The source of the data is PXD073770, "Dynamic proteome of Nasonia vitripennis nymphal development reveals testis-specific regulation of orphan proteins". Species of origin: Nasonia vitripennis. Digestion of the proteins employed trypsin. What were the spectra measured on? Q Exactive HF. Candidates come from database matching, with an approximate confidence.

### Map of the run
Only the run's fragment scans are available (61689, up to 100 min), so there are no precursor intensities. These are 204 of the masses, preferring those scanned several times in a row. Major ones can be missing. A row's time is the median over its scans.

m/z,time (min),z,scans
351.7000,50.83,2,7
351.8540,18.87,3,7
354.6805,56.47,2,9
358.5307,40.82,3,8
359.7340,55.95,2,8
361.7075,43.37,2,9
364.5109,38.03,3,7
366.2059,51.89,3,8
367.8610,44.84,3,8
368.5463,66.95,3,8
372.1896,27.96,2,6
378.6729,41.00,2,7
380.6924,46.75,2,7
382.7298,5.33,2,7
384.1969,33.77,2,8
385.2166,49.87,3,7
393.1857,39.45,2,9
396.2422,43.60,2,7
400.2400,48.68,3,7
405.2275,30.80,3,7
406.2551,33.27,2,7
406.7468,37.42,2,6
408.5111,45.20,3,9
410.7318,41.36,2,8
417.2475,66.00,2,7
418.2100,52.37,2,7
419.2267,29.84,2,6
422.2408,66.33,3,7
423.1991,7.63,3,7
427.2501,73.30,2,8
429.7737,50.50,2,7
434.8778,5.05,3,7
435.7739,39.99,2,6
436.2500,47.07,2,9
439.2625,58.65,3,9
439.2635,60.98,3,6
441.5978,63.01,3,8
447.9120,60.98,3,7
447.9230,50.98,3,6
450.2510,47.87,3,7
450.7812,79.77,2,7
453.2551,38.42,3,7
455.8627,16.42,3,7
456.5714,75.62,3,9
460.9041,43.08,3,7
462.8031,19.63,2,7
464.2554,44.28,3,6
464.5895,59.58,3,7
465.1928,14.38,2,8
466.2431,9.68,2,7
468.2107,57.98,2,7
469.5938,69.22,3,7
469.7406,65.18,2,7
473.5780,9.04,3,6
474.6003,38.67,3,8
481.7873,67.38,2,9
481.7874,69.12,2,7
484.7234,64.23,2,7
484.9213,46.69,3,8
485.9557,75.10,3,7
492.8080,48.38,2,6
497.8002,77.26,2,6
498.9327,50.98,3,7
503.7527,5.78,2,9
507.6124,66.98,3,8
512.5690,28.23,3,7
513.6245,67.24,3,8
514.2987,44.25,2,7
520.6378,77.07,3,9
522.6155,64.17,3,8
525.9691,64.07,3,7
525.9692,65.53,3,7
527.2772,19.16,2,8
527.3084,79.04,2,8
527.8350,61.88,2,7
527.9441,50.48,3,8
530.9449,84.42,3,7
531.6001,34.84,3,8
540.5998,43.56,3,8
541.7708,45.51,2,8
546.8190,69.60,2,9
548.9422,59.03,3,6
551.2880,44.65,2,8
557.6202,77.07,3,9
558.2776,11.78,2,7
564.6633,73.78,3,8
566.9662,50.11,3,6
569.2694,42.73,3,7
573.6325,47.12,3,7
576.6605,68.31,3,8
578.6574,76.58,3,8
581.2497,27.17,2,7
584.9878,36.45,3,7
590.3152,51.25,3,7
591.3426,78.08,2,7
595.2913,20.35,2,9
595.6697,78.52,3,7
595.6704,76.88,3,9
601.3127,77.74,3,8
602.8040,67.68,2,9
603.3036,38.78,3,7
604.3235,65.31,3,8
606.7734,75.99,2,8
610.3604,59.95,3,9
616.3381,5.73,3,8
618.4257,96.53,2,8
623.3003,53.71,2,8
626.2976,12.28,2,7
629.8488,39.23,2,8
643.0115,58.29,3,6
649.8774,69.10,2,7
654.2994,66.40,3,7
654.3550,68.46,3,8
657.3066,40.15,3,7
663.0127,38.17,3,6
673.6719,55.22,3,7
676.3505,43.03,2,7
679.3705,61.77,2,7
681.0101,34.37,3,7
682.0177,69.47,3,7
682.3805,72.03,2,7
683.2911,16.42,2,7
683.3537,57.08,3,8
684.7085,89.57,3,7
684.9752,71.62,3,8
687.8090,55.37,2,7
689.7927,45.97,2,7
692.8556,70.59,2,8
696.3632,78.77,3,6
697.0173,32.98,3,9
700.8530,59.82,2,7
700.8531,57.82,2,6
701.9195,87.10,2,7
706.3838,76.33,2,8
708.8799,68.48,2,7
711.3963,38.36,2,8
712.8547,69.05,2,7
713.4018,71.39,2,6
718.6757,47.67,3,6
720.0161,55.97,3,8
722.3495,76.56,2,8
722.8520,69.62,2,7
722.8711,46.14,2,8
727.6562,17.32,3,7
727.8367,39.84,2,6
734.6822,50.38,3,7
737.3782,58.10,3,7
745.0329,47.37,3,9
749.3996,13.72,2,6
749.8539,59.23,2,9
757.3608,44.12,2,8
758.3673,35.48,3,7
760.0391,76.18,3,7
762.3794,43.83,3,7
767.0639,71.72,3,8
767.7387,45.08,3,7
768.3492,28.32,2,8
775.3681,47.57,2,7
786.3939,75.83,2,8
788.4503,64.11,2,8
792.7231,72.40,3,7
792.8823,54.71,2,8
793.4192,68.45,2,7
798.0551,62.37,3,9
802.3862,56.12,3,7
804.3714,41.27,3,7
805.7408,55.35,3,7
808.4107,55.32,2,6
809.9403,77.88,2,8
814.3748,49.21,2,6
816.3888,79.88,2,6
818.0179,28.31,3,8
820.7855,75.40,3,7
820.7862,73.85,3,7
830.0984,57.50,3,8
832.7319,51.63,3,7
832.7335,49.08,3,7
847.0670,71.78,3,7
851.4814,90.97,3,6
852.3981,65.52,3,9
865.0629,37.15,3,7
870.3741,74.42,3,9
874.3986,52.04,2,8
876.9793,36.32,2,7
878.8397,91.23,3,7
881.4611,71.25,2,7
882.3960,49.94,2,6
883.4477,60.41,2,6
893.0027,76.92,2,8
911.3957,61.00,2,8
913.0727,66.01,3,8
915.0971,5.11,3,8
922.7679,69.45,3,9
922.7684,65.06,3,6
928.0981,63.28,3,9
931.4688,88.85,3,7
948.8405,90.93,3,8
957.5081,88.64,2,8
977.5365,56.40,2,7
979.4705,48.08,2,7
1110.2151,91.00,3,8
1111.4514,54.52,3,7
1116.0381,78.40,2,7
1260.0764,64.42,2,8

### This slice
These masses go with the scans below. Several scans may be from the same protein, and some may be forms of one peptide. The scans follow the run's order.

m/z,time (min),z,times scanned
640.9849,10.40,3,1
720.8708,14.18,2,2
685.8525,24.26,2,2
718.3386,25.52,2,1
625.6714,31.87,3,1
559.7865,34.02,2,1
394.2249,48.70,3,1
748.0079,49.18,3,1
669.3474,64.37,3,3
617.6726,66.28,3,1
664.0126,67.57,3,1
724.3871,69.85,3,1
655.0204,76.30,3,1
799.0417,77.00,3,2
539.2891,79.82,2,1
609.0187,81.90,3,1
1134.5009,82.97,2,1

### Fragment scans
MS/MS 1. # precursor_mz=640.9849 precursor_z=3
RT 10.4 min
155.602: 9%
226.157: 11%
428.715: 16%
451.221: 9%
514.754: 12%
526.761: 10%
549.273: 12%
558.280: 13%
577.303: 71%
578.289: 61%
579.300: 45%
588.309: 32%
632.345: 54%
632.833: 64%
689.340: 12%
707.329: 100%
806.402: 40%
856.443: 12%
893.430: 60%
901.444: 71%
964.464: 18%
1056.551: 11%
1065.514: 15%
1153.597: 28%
First choice: RKPSANSDTASVESTQSR
ID confidence: 0.90
Fragment ions:
226.157  KP internal
428.715  b(8)^2
514.754  b(10)^2
549.273  b(11)-H2O^2
558.280  b(11)^2
578.289  y(5)
707.329  y(6)
806.402  y(7)
893.430  y(8)
964.464  y(9)
1065.514  y(10)

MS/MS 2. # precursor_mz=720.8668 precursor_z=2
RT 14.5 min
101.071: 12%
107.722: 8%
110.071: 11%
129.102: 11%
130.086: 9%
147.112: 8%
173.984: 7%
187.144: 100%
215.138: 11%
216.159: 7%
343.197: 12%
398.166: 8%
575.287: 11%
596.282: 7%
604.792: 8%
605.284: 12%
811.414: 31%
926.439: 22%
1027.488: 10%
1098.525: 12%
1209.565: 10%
First choice: unknown

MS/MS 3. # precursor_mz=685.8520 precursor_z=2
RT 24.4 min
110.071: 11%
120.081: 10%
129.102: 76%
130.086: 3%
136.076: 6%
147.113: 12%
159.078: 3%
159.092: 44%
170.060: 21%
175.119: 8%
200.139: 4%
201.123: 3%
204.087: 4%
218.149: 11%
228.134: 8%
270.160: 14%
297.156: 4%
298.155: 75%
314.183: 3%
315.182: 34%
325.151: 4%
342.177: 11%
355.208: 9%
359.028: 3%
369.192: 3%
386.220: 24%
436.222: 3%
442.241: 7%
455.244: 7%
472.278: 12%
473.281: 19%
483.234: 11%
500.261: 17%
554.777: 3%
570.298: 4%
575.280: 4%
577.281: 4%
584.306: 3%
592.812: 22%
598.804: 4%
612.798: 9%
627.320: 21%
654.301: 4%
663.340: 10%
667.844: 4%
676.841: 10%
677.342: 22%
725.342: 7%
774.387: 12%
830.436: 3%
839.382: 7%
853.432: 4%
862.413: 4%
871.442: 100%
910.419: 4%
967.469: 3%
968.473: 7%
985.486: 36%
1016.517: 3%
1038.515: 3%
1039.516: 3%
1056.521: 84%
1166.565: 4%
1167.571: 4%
First choice: WKANPFGGASHAK
ID confidence: 0.99
Fragment ions:
110.071  imm H
120.081  imm F
129.102  y(1)-H2O
130.086  y(1)-NH3
147.113  y(1)
159.078  AS internal
159.092  imm W
200.139  y(2)-H2O
201.123  y(2)-NH3
218.149  y(2)
298.155  b(2)-NH3
314.183  KAN internal
315.182  b(2)
355.208  y(3)
369.192  b(3)-NH3
386.220  b(3)
436.222  y(9)^2
442.241  y(4)
483.234  b(4)-NH3
500.261  b(4)
570.298  y(6)
577.281  b(11)^2
592.812  y(12)^2
612.798  b(12)^2
627.320  y(7)
676.841  precursor-H2O^2
677.342  precursor-NH3^2
774.387  y(8)
853.432  y(9)-H2O
871.442  y(9)
967.469  y(10)-H2O
985.486  y(10)
1038.515  y(11)-H2O
1039.516  y(11)-H2O iso1
1056.521  y(11)

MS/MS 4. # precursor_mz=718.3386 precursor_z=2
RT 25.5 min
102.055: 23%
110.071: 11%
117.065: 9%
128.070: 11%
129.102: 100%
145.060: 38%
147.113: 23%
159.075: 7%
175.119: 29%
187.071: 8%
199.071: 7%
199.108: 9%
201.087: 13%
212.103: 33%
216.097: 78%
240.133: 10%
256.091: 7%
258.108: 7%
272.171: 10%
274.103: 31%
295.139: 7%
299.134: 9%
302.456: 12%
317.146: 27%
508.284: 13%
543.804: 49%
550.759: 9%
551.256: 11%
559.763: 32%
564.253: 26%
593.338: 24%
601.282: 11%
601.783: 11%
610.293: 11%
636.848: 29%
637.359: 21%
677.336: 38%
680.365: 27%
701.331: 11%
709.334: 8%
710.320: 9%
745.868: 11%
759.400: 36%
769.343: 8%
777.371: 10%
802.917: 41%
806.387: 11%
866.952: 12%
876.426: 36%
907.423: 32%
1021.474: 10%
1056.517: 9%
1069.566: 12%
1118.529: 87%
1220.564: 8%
First choice: TNTPNTELTC(+57.02)QR as its M+1 isotope
ID confidence: 0.99
Fragment ions:
102.055  imm E
175.119  y(1)
199.071  b(2)-NH3
216.097  b(2)
299.134  b(3)-H2O
317.146  b(3)
550.759  y(9)-H2O^2
551.256  y(9)-NH3^2
559.763  y(9)^2
564.253  y(4)
601.282  y(10)-H2O^2
601.783  y(10)-NH3^2
610.293  y(10)^2
677.336  y(5)
709.334  precursor-NH3^2
806.387  y(6)
907.423  y(7)
1021.474  y(8)
1118.529  y(9)

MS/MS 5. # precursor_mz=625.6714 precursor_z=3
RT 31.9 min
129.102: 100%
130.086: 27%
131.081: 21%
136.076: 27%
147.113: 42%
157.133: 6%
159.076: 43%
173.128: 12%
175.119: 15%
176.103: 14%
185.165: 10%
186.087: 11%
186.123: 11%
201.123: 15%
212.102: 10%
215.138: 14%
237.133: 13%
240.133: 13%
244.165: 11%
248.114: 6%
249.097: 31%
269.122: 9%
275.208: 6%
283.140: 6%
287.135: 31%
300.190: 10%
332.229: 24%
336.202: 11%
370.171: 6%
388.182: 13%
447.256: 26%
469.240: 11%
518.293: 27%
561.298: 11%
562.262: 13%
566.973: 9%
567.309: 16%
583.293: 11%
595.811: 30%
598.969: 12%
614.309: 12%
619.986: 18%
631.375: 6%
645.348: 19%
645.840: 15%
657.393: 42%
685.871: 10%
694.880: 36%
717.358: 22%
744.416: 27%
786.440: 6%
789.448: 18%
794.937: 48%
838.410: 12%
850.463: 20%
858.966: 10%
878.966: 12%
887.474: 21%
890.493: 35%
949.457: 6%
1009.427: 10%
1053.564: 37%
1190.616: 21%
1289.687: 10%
First choice: unidentified

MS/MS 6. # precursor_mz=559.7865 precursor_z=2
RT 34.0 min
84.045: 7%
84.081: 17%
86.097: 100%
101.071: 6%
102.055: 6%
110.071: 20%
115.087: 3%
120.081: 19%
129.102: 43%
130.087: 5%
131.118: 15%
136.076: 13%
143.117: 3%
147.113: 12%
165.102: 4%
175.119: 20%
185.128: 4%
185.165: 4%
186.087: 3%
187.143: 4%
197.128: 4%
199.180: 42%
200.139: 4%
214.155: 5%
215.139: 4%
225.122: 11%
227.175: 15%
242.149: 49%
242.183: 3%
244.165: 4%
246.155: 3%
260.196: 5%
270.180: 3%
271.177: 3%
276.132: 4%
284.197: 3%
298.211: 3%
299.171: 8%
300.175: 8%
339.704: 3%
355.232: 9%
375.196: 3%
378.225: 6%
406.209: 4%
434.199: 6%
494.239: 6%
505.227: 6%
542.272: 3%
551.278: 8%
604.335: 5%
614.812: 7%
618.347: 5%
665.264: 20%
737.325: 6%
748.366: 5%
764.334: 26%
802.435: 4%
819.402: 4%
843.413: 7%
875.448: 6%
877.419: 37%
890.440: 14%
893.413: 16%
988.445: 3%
First choice: IQIVC(+57.02)AGSDR
ID confidence: 0.99
Fragment ions:
84.045  imm Q-NH3
86.097  imm L/I
101.071  imm Q
175.119  y(1)
214.155  a(2)
225.122  b(2)-NH3
242.149  b(2)
355.232  b(3)
434.199  y(4)
494.239  y(9)-H2O^2
665.264  y(6)
764.334  y(7)
877.419  y(8)
988.445  y(9)-NH3

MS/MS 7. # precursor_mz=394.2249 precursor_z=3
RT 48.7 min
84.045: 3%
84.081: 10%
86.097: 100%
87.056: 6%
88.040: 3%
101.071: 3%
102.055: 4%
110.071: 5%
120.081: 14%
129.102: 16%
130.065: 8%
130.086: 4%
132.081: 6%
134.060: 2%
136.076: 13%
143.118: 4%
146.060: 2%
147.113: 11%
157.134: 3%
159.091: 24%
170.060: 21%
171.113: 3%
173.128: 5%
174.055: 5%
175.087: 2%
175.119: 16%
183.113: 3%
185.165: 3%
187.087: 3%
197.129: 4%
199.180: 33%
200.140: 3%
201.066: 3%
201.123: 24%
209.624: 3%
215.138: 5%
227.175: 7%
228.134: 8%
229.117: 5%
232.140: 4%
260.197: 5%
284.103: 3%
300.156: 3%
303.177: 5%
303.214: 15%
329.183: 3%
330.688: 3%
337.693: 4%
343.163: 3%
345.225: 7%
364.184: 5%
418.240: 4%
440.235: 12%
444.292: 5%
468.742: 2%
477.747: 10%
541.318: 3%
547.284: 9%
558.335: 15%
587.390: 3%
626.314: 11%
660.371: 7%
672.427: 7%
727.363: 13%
First choice: LLGGLTWHQR
ID confidence: 0.99
Fragment ions:
84.045  imm Q-NH3
86.097  imm L/I
101.071  imm Q
110.071  imm H
143.118  LG-CO internal
159.091  imm W
171.113  LG internal
175.119  y(1)
197.129  LT-H2O internal
199.180  a(2)
215.138  LT internal
227.175  b(2)
228.134  LGG internal
303.177  y(2)
329.183  GGLT internal
364.184  y(5)^2
440.235  y(3)
468.742  y(8)-H2O^2
477.747  y(8)^2
626.314  y(4)
727.363  y(5)

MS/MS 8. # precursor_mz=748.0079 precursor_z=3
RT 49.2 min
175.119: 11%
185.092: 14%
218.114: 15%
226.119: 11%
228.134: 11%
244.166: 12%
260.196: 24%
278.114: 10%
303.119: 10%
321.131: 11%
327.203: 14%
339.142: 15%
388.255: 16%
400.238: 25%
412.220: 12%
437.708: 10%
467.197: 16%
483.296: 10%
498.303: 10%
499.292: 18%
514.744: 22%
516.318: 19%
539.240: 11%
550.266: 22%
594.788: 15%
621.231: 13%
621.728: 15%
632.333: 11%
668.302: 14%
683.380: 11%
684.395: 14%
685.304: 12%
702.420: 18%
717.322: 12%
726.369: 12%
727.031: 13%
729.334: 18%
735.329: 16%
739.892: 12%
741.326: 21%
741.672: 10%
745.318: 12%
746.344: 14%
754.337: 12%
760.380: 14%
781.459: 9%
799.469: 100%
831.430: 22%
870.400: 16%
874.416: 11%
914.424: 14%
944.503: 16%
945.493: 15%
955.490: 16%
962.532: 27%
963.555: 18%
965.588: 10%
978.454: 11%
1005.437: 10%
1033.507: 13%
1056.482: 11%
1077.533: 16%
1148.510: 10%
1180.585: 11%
First choice: unknown

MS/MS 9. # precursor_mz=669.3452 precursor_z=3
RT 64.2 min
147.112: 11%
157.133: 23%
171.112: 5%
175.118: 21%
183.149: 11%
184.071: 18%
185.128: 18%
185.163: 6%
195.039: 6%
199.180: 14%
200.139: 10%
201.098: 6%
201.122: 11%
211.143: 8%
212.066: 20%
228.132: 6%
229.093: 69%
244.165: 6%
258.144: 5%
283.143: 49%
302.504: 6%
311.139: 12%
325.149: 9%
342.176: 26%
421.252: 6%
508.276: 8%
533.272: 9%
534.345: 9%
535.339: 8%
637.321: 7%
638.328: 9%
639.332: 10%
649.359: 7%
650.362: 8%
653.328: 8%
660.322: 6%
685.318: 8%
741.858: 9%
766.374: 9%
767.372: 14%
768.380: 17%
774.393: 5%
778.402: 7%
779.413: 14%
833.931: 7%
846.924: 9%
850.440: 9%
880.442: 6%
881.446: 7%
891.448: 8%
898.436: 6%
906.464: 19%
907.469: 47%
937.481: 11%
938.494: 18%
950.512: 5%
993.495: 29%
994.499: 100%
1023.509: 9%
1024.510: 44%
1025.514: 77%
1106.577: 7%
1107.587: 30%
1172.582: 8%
First choice: ALEPIIC(+57.02)AEIM(+15.99)QLHHSK
ID confidence: 0.90
Fragment ions:
147.112  y(1)
157.133  a(2)
185.128  b(2)
685.318  y(11)^2
741.858  y(12)^2
779.413  b(7)-H2O
846.924  y(14)^2
850.440  b(8)-H2O
Likely also present: NNLSGAEDLFVR, 2+, precursor 667.84. Ions: y(1) 175.118, b(2) 229.093, b(3) 342.176, y(3) 421.252, y(5) 649.359, y(6) 778.402, y(8) 906.464, y(9) 993.495, y(10) 1106.577

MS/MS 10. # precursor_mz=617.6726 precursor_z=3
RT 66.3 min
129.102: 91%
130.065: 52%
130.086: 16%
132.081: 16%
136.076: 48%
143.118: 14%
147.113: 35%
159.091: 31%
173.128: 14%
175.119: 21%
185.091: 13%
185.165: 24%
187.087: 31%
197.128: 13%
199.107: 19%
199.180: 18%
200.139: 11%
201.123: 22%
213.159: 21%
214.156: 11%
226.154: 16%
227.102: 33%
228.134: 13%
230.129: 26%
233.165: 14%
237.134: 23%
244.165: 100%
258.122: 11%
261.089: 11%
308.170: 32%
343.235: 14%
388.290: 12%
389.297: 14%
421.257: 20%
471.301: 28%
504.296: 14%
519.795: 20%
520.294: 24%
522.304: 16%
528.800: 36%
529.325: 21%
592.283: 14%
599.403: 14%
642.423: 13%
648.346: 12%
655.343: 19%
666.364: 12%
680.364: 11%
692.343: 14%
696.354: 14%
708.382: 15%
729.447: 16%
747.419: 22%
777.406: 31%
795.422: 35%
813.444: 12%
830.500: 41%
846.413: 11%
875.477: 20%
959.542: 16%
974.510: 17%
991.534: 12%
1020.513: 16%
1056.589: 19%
First choice: VHAITWSPETSLSVVPK
ID confidence: 0.99
Fragment ions:
129.102  y(1)-H2O
130.086  y(1)-NH3
147.113  y(1)
159.091  imm W
173.128  SL-CO internal
185.091  SP internal
197.128  VP internal
199.107  PE-CO internal
201.123  SL internal
226.154  y(2)-H2O
227.102  PE internal
237.134  b(2)
244.165  y(2)
308.170  b(3)
343.235  y(3)
421.257  b(4)
504.296  b(5)-H2O
519.795  y(10)-H2O^2
520.294  y(10)-NH3^2
522.304  b(5)
528.800  y(10)^2
529.325  y(5)
642.423  y(6)
696.354  b(13)-H2O^2
708.382  b(6)
729.447  y(7)
777.406  b(7)-H2O
795.422  b(7)
830.500  y(8)
959.542  y(9)
1056.589  y(10)

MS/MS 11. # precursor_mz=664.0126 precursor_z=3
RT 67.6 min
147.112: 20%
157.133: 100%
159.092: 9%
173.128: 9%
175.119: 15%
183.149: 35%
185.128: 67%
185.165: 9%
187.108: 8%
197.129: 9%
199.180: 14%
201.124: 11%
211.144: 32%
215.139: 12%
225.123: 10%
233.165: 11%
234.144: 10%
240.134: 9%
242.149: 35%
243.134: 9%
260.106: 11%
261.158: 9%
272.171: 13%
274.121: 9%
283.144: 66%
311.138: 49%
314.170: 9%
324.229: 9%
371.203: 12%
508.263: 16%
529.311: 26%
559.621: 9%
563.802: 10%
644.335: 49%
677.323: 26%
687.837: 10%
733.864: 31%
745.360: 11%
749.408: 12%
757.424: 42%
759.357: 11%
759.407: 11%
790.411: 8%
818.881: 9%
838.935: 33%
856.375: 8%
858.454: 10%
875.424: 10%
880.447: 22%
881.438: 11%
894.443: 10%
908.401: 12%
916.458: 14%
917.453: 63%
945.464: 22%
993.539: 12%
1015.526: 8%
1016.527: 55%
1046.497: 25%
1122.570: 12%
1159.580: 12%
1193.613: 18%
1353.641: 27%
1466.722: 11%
Against scan 9, this peptide measures about 16.00 Da lighter. Recurring here: scan 9's b(2) and y(1). Moved by the same mass, divided by the ion's charge: scan 9's y(11)^2 to 677.323, y(12)^2 to 733.864, y(14)^2 to 838.935.
First choice: ALEPIIC(+57.02)AEIMQLHHSK
ID confidence: 0.99
Fragment ions:
147.112  y(1)
157.133  a(2)
185.128  b(2)
234.144  y(2)
314.170  b(3)
324.229  PII internal
371.203  y(3)
508.263  y(4)
559.621  y(14)^3
677.323  y(11)^2
733.864  y(12)^2
749.408  y(6)
790.411  y(13)^2
838.935  y(14)^2
880.447  y(7)
894.443  y(15)-H2O^2
993.539  y(8)
1122.570  y(9)
1193.613  y(10)
1353.641  y(11)
1466.722  y(12)

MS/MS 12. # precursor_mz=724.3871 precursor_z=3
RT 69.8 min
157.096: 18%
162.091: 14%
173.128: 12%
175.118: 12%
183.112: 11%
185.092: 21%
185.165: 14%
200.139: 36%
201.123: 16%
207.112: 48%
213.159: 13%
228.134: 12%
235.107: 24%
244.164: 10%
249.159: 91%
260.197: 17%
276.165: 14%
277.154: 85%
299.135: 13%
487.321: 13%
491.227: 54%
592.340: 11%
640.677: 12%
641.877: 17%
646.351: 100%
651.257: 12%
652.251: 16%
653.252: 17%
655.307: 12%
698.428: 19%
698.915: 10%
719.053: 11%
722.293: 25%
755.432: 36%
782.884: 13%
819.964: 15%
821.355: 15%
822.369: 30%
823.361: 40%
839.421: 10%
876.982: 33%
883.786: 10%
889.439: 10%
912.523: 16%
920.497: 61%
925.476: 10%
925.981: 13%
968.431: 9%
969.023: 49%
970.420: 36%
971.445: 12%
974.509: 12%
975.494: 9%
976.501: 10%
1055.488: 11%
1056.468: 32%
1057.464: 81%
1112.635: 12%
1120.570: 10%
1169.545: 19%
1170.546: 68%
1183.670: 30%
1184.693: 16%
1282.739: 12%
First choice: FSPSNENLVASIGRPDNILK
ID confidence: 0.99
Fragment ions:
207.112  a(2)
235.107  b(2)
244.164  y(4)^2
260.197  y(2)
299.135  PSN internal
487.321  y(4)
592.340  y(11)^2
641.877  y(12)^2
646.351  y(18)^3
655.307  PSNENL internal
755.432  y(14)^2
819.964  y(15)^2
876.982  y(16)^2
912.523  y(8)
920.497  y(17)^2
969.023  y(18)^2
971.445  b(9)-NH3
1112.635  y(10)
1183.670  y(11)
1282.739  y(12)
Likely also present: IYLSFVAC(+57.02)PC(+57.02)SK, 2+, precursor 722.85. Ions: b(2) 277.154, y(4) 491.227, y(5) 651.257, y(6) 722.293, y(8) 968.431

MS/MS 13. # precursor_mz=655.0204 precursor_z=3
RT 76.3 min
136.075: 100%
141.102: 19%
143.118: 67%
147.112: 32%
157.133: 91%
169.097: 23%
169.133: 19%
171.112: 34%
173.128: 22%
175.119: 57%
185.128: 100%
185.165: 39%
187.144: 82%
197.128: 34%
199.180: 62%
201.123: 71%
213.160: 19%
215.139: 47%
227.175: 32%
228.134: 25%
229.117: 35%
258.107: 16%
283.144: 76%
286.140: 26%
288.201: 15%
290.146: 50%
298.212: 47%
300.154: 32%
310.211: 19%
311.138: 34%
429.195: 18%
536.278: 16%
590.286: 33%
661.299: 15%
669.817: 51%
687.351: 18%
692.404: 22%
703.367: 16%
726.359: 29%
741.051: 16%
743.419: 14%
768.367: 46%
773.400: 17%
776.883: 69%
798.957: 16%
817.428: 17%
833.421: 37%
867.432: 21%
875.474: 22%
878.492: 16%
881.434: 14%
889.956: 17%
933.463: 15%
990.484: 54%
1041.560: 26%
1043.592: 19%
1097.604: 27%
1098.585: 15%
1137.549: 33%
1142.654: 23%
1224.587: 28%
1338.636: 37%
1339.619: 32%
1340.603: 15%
First choice: AIIITINSFGTELGKDDR
ID confidence: 0.99
Fragment ions:
157.133  a(2)
175.119  y(1)
185.128  b(2)
290.146  y(2)
298.212  b(3)
300.154  ELG internal
590.286  y(5)
661.299  y(12)-NH3^2
669.817  y(12)^2
703.367  y(6)
726.359  y(13)^2
768.367  y(14)-NH3^2
776.883  y(14)^2
833.421  y(15)^2
933.463  y(8)
990.484  y(9)
1137.549  y(10)
1224.587  y(11)
1338.636  y(12)

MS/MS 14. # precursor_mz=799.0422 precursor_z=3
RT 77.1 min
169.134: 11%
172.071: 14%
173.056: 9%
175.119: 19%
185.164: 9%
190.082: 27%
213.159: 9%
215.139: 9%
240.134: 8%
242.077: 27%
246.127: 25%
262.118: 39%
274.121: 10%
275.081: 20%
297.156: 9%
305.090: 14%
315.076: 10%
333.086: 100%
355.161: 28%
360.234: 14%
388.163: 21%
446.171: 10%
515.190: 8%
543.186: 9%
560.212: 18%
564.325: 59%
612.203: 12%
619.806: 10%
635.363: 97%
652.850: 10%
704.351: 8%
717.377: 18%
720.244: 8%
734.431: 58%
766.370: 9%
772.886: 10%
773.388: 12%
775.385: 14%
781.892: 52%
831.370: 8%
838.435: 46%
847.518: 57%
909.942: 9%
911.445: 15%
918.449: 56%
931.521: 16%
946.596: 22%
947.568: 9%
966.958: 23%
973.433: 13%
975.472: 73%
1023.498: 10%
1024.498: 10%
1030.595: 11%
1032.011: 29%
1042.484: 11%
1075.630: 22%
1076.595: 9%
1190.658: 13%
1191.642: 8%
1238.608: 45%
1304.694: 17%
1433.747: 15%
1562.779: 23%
First choice: DGC(+57.02)LNC(+57.02)IEENDEVLVAGFGRK
ID confidence: 0.99
Fragment ions:
173.056  b(2)
185.164  VL-CO internal
213.159  VL internal
246.127  C(+57.02)L-CO internal
262.118  GFG internal
274.121  C(+57.02)L internal
275.081  NC(+57.02) internal
305.090  a(3)
315.076  b(3)-H2O
333.086  b(3)
360.234  y(3)
388.163  C(+57.02)LN internal
446.171  b(4)
543.186  b(5)-NH3
560.212  b(5)
564.325  y(5)
635.363  y(6)
652.850  y(12)^2
717.377  y(13)^2
720.244  b(6)
734.431  y(7)
772.886  y(14)-H2O^2
773.388  y(14)-NH3^2
781.892  y(14)^2
838.435  y(15)^2
847.518  y(8)
909.942  y(16)-NH3^2
918.449  y(16)^2
966.958  y(17)-NH3^2
975.472  y(17)^2
1023.498  y(18)-NH3^2
1032.011  y(18)^2
1075.630  y(10)
1190.658  y(11)
1304.694  y(12)
1433.747  y(13)
1562.779  y(14)

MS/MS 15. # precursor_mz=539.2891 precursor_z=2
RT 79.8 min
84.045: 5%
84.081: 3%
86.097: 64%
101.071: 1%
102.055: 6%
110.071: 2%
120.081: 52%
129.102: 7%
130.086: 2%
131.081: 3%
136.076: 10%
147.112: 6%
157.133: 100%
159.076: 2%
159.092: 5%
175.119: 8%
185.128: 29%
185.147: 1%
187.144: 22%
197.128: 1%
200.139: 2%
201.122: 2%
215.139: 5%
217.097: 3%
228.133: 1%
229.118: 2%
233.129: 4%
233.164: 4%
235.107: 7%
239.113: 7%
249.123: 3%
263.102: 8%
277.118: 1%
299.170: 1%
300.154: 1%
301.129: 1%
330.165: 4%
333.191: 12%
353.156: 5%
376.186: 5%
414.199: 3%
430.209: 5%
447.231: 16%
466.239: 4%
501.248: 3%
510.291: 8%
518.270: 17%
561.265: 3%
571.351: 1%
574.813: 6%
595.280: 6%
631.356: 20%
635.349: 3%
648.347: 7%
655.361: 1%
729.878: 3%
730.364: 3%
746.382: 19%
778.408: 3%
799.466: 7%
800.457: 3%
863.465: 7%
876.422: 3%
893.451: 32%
First choice: AIFDIANWK
ID confidence: 0.99
Fragment ions:
84.081  imm K-NH3
86.097  imm L/I
120.081  imm F
129.102  y(1)-H2O
130.086  y(1)-NH3
147.112  y(1)
157.133  a(2)
159.092  imm W
185.128  b(2)
201.122  DI-CO internal
229.118  DI internal
235.107  FD-CO internal
263.102  FD internal
299.170  IAN internal
300.154  DIA internal
301.129  NW internal
333.191  y(2)
376.186  IFD internal
414.199  DIAN internal
430.209  y(3)-NH3
501.248  y(4)-NH3
518.270  y(4)
746.382  y(6)
876.422  y(7)-NH3
893.451  y(7)

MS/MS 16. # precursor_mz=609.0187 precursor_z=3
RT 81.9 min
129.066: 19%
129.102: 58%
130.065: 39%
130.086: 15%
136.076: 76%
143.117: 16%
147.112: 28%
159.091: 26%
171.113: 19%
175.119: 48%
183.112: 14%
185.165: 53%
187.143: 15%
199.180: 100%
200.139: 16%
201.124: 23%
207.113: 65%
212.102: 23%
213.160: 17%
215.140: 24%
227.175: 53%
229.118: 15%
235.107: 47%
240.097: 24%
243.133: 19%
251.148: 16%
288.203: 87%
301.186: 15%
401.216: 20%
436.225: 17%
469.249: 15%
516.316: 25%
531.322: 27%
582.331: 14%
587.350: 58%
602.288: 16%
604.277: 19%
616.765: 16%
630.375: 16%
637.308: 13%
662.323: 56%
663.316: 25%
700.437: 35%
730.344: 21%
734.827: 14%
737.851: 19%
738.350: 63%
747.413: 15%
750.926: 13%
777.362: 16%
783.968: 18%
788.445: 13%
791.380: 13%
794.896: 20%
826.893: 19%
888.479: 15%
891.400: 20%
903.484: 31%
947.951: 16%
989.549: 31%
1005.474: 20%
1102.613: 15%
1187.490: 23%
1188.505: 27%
First choice: EQFLHLKEVIAEVLR as its M+1 isotope
ID confidence: 0.90
Fragment ions:
175.119  y(1)
240.097  b(2)-H2O
288.203  y(2)
516.316  y(4)
587.350  y(5)
637.308  b(5)-H2O
700.437  y(6)
783.968  y(13)^2

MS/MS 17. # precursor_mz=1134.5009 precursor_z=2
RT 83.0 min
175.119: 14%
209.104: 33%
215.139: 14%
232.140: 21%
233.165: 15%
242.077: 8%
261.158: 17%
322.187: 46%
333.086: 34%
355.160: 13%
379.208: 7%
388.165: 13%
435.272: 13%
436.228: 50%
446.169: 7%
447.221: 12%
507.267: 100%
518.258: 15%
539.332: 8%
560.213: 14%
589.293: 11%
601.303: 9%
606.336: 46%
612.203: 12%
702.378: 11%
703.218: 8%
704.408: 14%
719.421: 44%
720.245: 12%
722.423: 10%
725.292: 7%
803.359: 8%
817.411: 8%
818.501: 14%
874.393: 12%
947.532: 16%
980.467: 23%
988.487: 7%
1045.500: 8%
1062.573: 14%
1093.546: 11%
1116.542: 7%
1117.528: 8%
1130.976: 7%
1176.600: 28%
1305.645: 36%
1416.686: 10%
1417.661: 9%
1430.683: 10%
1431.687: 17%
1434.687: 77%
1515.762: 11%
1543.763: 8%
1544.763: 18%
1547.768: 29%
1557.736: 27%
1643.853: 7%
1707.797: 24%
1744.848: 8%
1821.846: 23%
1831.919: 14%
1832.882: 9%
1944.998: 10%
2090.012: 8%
First choice: DGC(+57.02)LNC(+57.02)IEENDEVLVAGFGR as its M+1 isotope
ID confidence: 0.99
Fragment ions:
175.119  y(1)
232.140  y(2)
333.086  b(3)
379.208  y(3)
388.165  C(+57.02)LN internal
436.228  y(4)
446.169  b(4)
507.267  y(5)
560.213  b(5)
606.336  y(6)
703.218  b(6)-NH3
719.421  y(7)
720.245  b(6)
947.532  y(9)
1176.600  y(11)
1305.645  y(12)
1416.686  y(13)-H2O
1417.661  y(13)-NH3
1434.687  y(13)
1547.768  y(14)
1707.797  y(15)
1821.846  y(16)

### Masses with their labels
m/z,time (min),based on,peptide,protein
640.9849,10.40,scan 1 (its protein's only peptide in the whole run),RKPSANSDTASVESTQSR,Receptor-mediated endocytosis protein 6 homolog (A0A7M7G7X1) (rests on one peptide)
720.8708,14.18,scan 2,no label,-
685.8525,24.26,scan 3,WKANPFGGASHAK,Small ribosomal subunit protein uS12 (A0A7M7G2H5)
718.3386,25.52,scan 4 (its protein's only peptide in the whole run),TNTPNTELTC(+57.02)QR as its M+1 isotope,non-specific serine/threonine protein kinase (A0A7M7TE34) (rests on one peptide)
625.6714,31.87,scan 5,no label,-
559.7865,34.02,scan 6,IQIVC(+57.02)AGSDR,Nucleoporin Nup37 (A0A7M7GGB0)
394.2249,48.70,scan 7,LLGGLTWHQR,Nucleoporin Nup37 (A0A7M7GGB0)
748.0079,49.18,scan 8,no label,-
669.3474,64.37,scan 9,ALEPIIC(+57.02)AEIM(+15.99)QLHHSK,Superoxide dismutase (A0A7M7G7Z1)
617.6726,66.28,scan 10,VHAITWSPETSLSVVPK,Nucleoporin Nup37 (A0A7M7GGB0)
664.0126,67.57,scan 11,ALEPIIC(+57.02)AEIMQLHHSK,Superoxide dismutase (A0A7M7G7Z1)
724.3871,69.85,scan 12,FSPSNENLVASIGRPDNILK,Nucleoporin Nup37 (A0A7M7GGB0)
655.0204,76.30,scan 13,AIIITINSFGTELGKDDR,V-type proton ATPase subunit (A0A7M7G7C4)
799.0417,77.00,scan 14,DGC(+57.02)LNC(+57.02)IEENDEVLVAGFGRK,Small ribosomal subunit protein uS12 (A0A7M7G2H5)
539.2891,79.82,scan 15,AIFDIANWK,Superoxide dismutase (A0A7M7G7Z1)
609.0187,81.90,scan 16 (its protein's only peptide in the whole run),EQFLHLKEVIAEVLR as its M+1 isotope,Globin domain-containing protein (A0A7M7QNE8) (rests on one peptide)
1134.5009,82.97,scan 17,DGC(+57.02)LNC(+57.02)IEENDEVLVAGFGR as its M+1 isotope,Small ribosomal subunit protein uS12 (A0A7M7G2H5)

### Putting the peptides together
- Scans 3, 14 and 17: 3 peptides of Small ribosomal subunit protein uS12 (100118869, A0A7M7G2H5). These scans cover residues 36-48 and 88-108 of its 143 residues.
- Scans 6, 7, 10 and 12: 4 peptides of Nucleoporin Nup37 (100122854, A0A7M7GGB0). These scans cover residues 73-89, 257-276 and 293-312 of its 322 residues.
- Scans 9, 11 and 15: 2 peptides of Superoxide dismutase (100113999, A0A7M7G7Z1). These scans cover residues 35-51 and 200-208 of its 220 residues.